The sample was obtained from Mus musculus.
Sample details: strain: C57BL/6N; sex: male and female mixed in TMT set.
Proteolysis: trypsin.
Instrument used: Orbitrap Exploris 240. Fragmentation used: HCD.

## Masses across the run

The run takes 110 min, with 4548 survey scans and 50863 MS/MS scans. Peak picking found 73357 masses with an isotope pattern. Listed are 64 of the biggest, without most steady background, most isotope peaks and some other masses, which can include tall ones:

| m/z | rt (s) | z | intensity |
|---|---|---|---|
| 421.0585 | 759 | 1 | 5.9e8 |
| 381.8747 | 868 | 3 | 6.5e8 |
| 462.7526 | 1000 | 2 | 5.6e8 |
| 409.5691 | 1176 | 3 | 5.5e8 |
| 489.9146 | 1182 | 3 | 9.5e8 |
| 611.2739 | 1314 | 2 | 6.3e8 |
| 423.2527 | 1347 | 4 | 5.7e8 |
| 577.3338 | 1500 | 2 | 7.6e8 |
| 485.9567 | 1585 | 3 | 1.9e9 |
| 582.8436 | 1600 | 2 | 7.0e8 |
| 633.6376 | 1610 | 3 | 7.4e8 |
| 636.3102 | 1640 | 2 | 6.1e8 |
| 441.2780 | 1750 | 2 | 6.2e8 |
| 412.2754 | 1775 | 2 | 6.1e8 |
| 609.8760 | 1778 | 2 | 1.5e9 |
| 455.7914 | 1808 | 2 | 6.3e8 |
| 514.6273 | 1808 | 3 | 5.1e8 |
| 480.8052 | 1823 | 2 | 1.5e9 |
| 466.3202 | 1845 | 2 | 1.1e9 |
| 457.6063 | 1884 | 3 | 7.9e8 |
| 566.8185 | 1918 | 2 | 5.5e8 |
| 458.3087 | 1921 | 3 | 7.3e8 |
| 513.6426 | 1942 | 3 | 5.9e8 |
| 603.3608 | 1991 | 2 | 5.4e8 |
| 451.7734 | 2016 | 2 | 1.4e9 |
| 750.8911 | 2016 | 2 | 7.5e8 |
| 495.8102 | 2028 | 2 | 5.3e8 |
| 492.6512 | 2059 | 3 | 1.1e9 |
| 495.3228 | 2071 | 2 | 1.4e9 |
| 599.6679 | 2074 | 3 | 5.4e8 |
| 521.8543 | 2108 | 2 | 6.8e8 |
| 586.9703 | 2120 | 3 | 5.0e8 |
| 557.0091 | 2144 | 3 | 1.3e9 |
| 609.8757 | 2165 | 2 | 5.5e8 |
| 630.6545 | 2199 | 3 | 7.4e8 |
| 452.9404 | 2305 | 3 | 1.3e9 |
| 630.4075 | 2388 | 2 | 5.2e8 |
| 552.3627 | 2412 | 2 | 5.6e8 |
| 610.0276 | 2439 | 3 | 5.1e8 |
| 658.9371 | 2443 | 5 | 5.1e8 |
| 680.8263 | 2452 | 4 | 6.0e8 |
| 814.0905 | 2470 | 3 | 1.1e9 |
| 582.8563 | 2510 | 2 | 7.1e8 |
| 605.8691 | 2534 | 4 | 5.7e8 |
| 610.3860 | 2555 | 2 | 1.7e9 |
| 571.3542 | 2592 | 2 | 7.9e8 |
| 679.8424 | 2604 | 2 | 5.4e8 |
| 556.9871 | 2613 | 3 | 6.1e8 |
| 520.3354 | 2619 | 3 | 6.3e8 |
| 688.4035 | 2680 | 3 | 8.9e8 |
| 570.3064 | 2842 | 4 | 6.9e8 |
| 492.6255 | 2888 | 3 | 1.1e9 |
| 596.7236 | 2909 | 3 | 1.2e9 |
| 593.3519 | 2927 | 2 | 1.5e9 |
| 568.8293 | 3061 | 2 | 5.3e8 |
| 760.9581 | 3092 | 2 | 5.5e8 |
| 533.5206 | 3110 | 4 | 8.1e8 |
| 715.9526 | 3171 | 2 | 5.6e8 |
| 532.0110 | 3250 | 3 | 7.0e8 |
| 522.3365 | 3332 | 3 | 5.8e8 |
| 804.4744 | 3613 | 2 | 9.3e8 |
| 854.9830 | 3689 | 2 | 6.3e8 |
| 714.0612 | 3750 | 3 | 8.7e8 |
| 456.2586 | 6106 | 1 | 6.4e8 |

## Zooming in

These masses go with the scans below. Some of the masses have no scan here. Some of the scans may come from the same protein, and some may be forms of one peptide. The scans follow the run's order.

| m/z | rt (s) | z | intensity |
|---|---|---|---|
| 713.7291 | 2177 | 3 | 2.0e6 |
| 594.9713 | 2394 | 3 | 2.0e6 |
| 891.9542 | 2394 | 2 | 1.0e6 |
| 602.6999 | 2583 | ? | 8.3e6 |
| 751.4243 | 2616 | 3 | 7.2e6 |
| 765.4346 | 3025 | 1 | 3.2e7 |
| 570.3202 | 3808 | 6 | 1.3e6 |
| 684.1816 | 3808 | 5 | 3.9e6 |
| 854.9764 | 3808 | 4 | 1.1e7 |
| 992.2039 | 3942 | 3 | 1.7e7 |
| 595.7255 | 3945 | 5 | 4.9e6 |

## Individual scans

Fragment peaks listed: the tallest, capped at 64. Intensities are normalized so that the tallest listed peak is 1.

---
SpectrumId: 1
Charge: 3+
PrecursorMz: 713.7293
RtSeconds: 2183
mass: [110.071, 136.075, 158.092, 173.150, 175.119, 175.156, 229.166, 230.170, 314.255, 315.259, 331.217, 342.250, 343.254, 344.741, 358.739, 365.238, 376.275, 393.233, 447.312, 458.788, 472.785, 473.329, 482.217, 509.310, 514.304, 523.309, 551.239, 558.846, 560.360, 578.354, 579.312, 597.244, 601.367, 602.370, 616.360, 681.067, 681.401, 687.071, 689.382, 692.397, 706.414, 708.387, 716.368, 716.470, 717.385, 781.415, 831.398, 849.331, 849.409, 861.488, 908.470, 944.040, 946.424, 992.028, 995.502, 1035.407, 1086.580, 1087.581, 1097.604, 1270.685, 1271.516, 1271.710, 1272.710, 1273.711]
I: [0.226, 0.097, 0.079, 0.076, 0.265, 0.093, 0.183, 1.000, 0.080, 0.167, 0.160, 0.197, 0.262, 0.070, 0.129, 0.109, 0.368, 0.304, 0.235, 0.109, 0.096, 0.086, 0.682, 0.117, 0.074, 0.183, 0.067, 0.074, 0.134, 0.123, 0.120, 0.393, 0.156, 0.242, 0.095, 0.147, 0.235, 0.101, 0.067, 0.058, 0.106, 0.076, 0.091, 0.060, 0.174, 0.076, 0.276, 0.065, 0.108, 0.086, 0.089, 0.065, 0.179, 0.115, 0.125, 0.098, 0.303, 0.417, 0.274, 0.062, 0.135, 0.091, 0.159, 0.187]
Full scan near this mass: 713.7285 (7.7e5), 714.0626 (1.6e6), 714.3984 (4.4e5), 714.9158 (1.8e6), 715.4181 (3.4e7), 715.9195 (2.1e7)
ID: [TMT6plex]-K[TMT6plex]EPMTVSSDQMAK[TMT6plex]
Est. probability: 99%
Protein: Carbonic anhydrase 3 (Ca3, P16015)
Ion assignments: intact tag at 230.170 | b2 2+ at 358.739 | y1 at 376.275 | y2 at 447.312 | b4 2+ at 472.785 | b5-H2O 2+ at 514.304 | b5 2+ at 523.309 | y3 at 578.354 | b7 2+ at 616.360 | y4-NH3 at 689.382 | y4 at 706.414 | b9-H2O 2+ at 708.387 | b2 at 716.470 | b9 2+ at 717.385 | b10 2+ at 781.415 | y6 at 908.470 | y7 at 995.502

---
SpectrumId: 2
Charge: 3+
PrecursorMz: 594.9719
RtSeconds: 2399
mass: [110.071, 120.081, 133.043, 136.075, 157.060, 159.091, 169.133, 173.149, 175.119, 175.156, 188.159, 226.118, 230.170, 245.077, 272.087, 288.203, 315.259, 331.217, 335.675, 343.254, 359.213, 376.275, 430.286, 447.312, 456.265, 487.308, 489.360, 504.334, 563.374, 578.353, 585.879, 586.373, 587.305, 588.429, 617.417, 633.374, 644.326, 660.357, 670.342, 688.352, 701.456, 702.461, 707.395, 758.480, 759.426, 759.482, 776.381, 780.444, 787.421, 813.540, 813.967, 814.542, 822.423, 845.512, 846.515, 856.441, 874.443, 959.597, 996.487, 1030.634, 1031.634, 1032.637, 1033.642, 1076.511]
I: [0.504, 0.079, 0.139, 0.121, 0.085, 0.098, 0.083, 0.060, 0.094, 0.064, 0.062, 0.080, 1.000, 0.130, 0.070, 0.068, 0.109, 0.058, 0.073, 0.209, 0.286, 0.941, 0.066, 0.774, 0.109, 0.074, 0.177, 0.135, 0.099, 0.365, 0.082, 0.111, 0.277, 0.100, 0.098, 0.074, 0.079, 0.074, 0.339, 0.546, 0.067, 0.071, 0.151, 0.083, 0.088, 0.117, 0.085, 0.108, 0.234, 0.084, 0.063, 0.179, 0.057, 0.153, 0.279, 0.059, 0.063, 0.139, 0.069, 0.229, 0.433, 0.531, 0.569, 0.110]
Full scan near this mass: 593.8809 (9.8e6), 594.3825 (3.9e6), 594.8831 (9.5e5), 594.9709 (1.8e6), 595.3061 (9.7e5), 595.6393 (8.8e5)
Against scan 1, the neutral mass is about 356.27 Da lighter. Recurring here: that scan's y1, y2 and y3.
ID: [TMT6plex]-EPMTVSSDQ[Deamidated]MAK[TMT6plex]
Est. probability: 99%
Protein: Carbonic anhydrase 3 (Ca3, P16015)
Ion assignments: intact tag at 230.170 | a1 at 331.217 | b1 at 359.213 | y1 at 376.275 | y2-NH3 at 430.286 | y2 at 447.312 | b2 at 456.265 | y3 at 578.353 | b3 at 587.305 | a4 at 660.357 | b4-H2O at 670.342 | b4 at 688.352 | y4 at 707.395 | a5 at 759.426 | b5 at 787.421 | y5 at 822.423 | b6-H2O at 856.441 | y7 at 996.487 | b8 at 1076.511

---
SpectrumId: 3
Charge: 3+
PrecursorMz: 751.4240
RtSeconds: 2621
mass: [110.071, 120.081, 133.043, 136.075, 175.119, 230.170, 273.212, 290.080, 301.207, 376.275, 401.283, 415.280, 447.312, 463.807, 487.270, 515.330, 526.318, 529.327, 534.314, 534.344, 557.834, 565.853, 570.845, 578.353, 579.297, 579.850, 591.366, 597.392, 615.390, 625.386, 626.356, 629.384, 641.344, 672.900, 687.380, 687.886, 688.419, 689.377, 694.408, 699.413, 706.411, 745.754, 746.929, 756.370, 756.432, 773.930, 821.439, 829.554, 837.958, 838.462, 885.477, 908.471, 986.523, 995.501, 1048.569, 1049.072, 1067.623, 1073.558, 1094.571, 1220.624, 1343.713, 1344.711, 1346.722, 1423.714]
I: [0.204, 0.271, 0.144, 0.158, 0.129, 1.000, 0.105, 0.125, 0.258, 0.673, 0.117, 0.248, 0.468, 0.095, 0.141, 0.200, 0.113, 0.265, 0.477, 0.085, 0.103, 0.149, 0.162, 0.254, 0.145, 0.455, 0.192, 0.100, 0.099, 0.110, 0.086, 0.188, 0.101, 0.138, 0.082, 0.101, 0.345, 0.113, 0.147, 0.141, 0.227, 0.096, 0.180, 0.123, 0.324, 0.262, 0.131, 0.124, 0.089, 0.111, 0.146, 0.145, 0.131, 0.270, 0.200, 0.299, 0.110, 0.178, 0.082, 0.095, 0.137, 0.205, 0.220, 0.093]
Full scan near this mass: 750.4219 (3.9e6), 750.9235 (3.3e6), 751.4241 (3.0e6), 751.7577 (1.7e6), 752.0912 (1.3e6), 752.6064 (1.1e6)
Relative to scan 1, this peptide measures about 113.08 Da heavier. The peaks in common include scan 1's y1, y2, y3, y4, y6 and y7. Moved by the same mass, divided by the ion's charge: that scan's b2 to 829.554 (b3 here), b2 2+ to 415.280 (b3 2+ here), b4 2+ to 529.327 (b5 2+ here), b5 2+ to 579.850 (b6 2+ here), b7 2+ to 672.900 (b8 2+ here).
ID: [TMT6plex]-LK[TMT6plex]EPMTVSSDQMAK[TMT6plex]
Est. probability: 99%
Protein: Carbonic anhydrase 3 (Ca3, P16015)
Ion assignments: intact tag at 230.170 | y1 at 376.275 | b3 2+ at 415.280 | y2 at 447.312 | b4 2+ at 463.807 | b5 2+ at 529.327 | b6-H2O 2+ at 570.845 | y3 at 578.353 | b6 2+ at 579.850 | b7 2+ at 629.384 | b8 2+ at 672.900 | y4 at 706.411 | prec-NH3 3+ at 745.754 | b10 2+ at 773.930 | y5 at 821.439 | b3 at 829.554 | b11 2+ at 837.958 | b11 2+ 13C at 838.462 | y6 at 908.471 | y7 at 995.501 | y8 at 1094.571 | y11 at 1423.714

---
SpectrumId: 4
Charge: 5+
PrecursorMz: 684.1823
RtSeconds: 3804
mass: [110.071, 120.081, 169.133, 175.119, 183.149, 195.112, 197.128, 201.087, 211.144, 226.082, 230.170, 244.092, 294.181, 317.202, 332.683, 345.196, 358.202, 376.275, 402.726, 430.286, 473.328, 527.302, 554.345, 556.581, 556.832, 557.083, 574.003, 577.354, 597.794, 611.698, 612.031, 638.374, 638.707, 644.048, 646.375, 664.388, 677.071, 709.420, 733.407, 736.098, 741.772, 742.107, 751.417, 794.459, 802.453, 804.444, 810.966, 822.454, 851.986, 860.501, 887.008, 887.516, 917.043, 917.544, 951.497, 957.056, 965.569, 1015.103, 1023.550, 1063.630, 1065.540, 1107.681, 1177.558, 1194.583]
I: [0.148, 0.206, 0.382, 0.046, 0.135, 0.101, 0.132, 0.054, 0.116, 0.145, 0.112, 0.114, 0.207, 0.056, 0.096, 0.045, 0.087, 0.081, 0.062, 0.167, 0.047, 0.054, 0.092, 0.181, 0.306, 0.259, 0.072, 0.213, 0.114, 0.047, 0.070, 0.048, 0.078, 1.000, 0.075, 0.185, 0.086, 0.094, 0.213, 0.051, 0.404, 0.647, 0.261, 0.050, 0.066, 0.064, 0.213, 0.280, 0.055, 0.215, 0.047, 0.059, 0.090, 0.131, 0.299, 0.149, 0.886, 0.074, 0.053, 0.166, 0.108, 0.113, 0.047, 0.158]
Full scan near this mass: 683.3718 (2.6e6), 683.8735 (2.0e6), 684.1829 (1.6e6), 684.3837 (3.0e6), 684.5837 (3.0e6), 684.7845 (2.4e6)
ID: [TMT6plex]-SLFSSAENEPPVPLVGNWRPPQPVK[TMT6plex]GR
Est. probability: 99%
Protein: Carbonic anhydrase 3 (Ca3, P16015)
Ion assignments: Imm-F at 120.081 | int(PV-CO) at 169.133 | y1 at 175.119 | int(PL-CO) at 183.149 | int(PP) at 195.112 | int(PV) at 197.128 | int(AE) at 201.087 | int(PL) at 211.144 | int(EN-H2O) at 226.082 | intact tag at 230.170 | int(EN) at 244.092 | int(PPV) at 294.181 | b1 at 317.202 | b2 at 430.286 | y8 2+ at 554.345 | y13 3+ at 574.003 | b3 at 577.354 | y14 3+ at 611.698 | y14 3+ 13C at 612.031 | y15 3+ at 644.048 | b4-H2O at 646.375 | b4 at 664.388 | y16 3+ at 677.071 | y17 3+ at 709.420 | b5-H2O at 733.407 | y18 3+ at 741.772 | y18 3+ 13C at 742.107 | b5 at 751.417 | a6 at 794.459 | y12-NH3 2+ at 802.453 | b6-H2O at 804.444 | y12 2+ at 810.966 | b6 at 822.454 | y13-NH3 2+ at 851.986 | y13 2+ at 860.501 | y14 2+ at 917.043 | y14 2+ 13C at 917.544 | b7 at 951.497 | y15-NH3 2+ at 957.056 | y15 2+ at 965.569 | y16 2+ at 1015.103 | y17 2+ at 1063.630 | b8 at 1065.540 | y8 at 1107.681 | b9-NH3 at 1177.558 | b9 at 1194.583

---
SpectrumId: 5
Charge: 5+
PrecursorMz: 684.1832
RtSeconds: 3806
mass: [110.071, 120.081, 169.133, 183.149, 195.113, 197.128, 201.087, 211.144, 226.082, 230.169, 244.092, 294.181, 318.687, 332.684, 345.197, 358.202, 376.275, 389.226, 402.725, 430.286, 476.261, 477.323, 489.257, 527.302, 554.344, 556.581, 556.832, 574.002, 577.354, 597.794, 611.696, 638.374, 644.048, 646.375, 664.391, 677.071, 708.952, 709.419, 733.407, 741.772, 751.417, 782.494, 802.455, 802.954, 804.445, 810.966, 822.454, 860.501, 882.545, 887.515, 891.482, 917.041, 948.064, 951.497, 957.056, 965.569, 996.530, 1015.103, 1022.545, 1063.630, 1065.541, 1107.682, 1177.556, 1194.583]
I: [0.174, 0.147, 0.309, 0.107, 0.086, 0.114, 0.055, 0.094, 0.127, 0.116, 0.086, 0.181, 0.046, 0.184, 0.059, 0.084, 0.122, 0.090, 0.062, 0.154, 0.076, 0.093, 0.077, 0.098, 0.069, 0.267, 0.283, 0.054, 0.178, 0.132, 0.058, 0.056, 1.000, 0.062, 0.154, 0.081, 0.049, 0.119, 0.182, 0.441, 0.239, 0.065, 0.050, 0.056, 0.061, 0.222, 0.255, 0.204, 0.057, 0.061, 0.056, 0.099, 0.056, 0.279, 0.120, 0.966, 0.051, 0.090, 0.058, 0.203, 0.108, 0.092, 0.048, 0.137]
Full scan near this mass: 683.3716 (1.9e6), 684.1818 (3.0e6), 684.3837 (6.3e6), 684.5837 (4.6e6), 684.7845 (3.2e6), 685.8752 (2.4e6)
The same precursor as scan 4 and at about the same time. Recurring here: scan 4's y14 3+, y15 2+, y15 3+, y16 2+, y16 3+, y17 2+, y17 3+ and y18 3+.
ID: [TMT6plex]-SLFSSAENEPPVPLVGNWRPPQPVK[TMT6plex]GR
Est. probability: 99%
Protein: Carbonic anhydrase 3 (Ca3, P16015)
Ion assignments: Imm-F at 120.081 | int(PV-CO) at 169.133 | int(PL-CO) at 183.149 | int(PP) at 195.113 | int(PV) at 197.128 | int(AE) at 201.087 | int(PL) at 211.144 | int(EN-H2O) at 226.082 | intact tag at 230.169 | int(EN) at 244.092 | int(PPV) at 294.181 | b2 at 430.286 | y8 2+ at 554.344 | y13 3+ at 574.002 | b3 at 577.354 | y14 3+ at 611.696 | y15 3+ at 644.048 | b4-H2O at 646.375 | b4 at 664.391 | y16 3+ at 677.071 | y17 3+ at 709.419 | b5-H2O at 733.407 | y18 3+ at 741.772 | b5 at 751.417 | y12-NH3 2+ at 802.455 | y12-NH3 2+ 13C at 802.954 | b6-H2O at 804.445 | y12 2+ at 810.966 | b6 at 822.454 | y13 2+ at 860.501 | y14 2+ at 917.041 | b7 at 951.497 | y15-NH3 2+ at 957.056 | y15 2+ at 965.569 | y25 3+ at 996.530 | y16 2+ at 1015.103 | y17 2+ at 1063.630 | b8 at 1065.541 | y8 at 1107.682 | b9-NH3 at 1177.556 | b9 at 1194.583

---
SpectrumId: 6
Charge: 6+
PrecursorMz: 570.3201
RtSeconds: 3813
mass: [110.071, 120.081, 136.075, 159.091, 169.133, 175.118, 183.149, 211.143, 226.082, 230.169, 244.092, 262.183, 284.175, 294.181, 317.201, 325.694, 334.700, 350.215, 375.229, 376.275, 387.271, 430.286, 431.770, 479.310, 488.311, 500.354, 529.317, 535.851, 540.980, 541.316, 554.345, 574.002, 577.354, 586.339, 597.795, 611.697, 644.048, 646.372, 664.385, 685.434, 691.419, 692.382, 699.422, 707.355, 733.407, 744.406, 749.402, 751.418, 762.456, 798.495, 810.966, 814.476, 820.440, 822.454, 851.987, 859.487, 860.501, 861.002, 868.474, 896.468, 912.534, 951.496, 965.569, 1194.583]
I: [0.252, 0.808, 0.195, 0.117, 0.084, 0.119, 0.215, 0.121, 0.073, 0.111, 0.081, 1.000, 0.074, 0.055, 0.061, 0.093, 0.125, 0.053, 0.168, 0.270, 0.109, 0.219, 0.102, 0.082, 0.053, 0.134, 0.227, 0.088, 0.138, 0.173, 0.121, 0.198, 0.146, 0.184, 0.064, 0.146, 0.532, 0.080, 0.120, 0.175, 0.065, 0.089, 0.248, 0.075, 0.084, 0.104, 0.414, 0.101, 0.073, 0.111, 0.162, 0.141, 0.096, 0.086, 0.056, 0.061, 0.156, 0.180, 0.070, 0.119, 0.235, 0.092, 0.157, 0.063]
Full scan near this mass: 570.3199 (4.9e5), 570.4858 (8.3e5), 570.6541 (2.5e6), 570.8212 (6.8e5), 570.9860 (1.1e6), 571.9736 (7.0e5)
The same neutral mass as scan 4, in a different charge state and at about the same time. The peaks in common include scan 4's y1, y8 2+, y12 2+, y13 2+, y13 3+, y14 3+, y15 2+ and y15 3+.
ID: [TMT6plex]-SLFSSAENEPPVPLVGNWRPPQPVK[TMT6plex]GR
Est. probability: 99%
Protein: Carbonic anhydrase 3 (Ca3, P16015)
Ion assignments: Imm-F at 120.081 | Imm-W at 159.091 | y1 at 175.118 | intact tag at 230.169 | int(PPV) at 294.181 | b1 at 317.201 | b2 at 430.286 | y12 3+ at 540.980 | y12 3+ 13C at 541.316 | y8 2+ at 554.345 | y13 3+ at 574.002 | b3 at 577.354 | y14 3+ at 611.697 | y15 3+ at 644.048 | b4-H2O at 646.372 | b4 at 664.385 | b5-H2O at 733.407 | b5 at 751.418 | y12 2+ at 810.966 | b6 at 822.454 | y13-NH3 2+ at 851.987 | y13 2+ at 860.501 | y13 2+ 13C at 861.002 | b7 at 951.496 | y15 2+ at 965.569 | b9 at 1194.583

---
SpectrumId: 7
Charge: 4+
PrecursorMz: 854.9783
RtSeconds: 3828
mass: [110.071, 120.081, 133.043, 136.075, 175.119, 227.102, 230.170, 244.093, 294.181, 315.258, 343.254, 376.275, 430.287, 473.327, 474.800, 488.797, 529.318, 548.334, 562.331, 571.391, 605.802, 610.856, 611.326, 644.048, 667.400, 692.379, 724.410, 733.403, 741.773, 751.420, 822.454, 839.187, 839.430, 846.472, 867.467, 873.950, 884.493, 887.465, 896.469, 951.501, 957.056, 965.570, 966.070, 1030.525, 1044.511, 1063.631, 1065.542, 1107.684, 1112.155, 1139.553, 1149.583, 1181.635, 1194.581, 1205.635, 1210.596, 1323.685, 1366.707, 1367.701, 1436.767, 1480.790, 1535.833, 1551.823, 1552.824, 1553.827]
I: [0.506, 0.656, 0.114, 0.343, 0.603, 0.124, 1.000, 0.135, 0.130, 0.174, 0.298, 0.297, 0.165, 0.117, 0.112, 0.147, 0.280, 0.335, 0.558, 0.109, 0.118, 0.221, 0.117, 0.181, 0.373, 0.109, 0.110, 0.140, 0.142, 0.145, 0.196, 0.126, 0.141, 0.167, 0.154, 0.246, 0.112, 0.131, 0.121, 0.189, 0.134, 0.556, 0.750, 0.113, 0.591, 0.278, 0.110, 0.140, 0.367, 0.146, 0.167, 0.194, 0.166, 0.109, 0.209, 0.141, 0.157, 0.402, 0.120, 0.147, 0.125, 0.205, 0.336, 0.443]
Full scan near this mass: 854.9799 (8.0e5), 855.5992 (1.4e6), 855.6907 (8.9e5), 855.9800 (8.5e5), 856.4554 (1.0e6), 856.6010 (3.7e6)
The same neutral mass as scan 5, in a different charge state and at about the same time. The peaks in common include that scan's b7, b8, b9, y8, y15 2+, y15 3+, y17 2+ and y18 3+.
ID: [TMT6plex]-SLFSSAENEPPVPLVGNWRPPQPVK[TMT6plex]GR
Est. probability: 90%
Protein: Carbonic anhydrase 3 (Ca3, P16015)
Ion assignments: Imm-F at 120.081 | y1 at 175.119 | intact tag at 230.170 | int(PPV) at 294.181 | b2 at 430.287 | y3-H2O at 571.391 | y15 3+ at 644.048 | b5-H2O at 733.403 | y18 3+ at 741.773 | b5 at 751.420 | b6 at 822.454 | b7 at 951.501 | y15-NH3 2+ at 957.056 | y15 2+ at 965.570 | y15 2+ 13C at 966.070 | y17 2+ at 1063.631 | b8 at 1065.542 | y8 at 1107.684 | y18 2+ at 1112.155 | b9 at 1194.581

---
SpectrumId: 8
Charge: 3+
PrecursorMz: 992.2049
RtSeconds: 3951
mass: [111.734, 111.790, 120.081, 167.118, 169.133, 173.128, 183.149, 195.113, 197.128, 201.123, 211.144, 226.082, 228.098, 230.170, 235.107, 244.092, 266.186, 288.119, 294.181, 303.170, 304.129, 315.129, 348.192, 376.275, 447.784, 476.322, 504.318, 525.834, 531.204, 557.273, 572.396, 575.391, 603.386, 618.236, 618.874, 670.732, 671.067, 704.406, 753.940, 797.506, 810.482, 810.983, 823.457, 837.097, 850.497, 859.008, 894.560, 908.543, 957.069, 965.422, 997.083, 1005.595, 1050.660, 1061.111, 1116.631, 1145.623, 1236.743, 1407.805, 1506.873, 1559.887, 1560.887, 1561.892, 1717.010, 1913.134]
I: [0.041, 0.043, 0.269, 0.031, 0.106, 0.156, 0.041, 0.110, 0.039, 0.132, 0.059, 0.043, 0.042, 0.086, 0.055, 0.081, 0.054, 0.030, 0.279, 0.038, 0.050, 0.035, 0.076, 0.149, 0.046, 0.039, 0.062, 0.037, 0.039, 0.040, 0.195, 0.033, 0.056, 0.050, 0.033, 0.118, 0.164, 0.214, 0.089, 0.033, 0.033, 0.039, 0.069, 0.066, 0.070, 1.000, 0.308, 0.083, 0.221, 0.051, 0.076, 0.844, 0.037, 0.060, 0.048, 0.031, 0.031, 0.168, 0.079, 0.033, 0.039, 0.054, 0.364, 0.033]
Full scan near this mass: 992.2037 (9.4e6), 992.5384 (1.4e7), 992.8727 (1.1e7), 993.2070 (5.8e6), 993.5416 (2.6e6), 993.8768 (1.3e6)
ID: SLFSSAENEPPVPLVGNWRPPQPVK[TMT6plex]
Est. probability: 99%
Protein: Carbonic anhydrase 3 (Ca3, P16015)
Ion assignments: Imm-F at 120.081 | int(PP-CO) at 167.118 | int(PV-CO) at 169.133 | a2 at 173.128 | int(PL-CO) at 183.149 | int(PP) at 195.113 | int(PV) at 197.128 | b2 at 201.123 | int(PL) at 211.144 | int(EN-H2O) at 226.082 | intact tag at 230.170 | int(FS) at 235.107 | int(EN) at 244.092 | int(SAE) at 288.119 | int(PPV) at 294.181 | int(AEN) at 315.129 | b3 at 348.192 | y1 at 376.275 | y6 2+ at 447.784 | int(PPVPL) at 504.318 | y7 2+ at 525.834 | y3 at 572.396 | int(PPVPLV) at 603.386 | y8 2+ at 618.874 | y10 2+ at 704.406 | y11 2+ at 753.940 | y5 at 797.506 | y12 2+ at 810.482 | y12 2+ 13C at 810.983 | y13-NH3 2+ at 850.497 | y13 2+ at 859.008 | y6 at 894.560 | y14 2+ at 908.543 | y15 2+ at 957.069 | b9 at 965.422 | y16-NH3 2+ at 997.083 | y16 2+ at 1005.595 | y7 at 1050.660 | y17-H2O 2+ at 1061.111 | y8 at 1236.743 | y10 at 1407.805 | y11 at 1506.873 | y13 at 1717.010 | y15 at 1913.134

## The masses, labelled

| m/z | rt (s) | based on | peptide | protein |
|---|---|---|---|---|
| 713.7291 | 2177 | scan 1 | [TMT6plex]-K[TMT6plex]EPMTVSSDQMAK[TMT6plex] | Ca3 |
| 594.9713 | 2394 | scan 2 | [TMT6plex]-EPMTVSSDQ[Deamidated]MAK[TMT6plex] | Ca3 |
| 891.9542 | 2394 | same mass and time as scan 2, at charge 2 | [TMT6plex]-EPMTVSSDQ[Deamidated]MAK[TMT6plex] | Ca3 |
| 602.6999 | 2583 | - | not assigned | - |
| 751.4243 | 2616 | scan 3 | [TMT6plex]-LK[TMT6plex]EPMTVSSDQMAK[TMT6plex] | Ca3 |
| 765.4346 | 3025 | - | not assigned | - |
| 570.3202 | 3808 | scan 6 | [TMT6plex]-SLFSSAENEPPVPLVGNWRPPQPVK[TMT6plex]GR | Ca3 |
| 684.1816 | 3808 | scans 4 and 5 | [TMT6plex]-SLFSSAENEPPVPLVGNWRPPQPVK[TMT6plex]GR | Ca3 |
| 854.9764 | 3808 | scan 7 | [TMT6plex]-SLFSSAENEPPVPLVGNWRPPQPVK[TMT6plex]GR | Ca3 |
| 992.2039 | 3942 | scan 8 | SLFSSAENEPPVPLVGNWRPPQPVK[TMT6plex] | Ca3 |
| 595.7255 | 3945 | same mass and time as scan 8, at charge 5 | SLFSSAENEPPVPLVGNWRPPQPVK[TMT6plex] | Ca3 |

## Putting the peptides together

- Scans 1, 2, 3, 4, 5, 6, 7 and 8: 5 peptides of Carbonic anhydrase 3 (Ca3, P16015). These scans cover residues 211-224 and 227-253 of its 260 residues.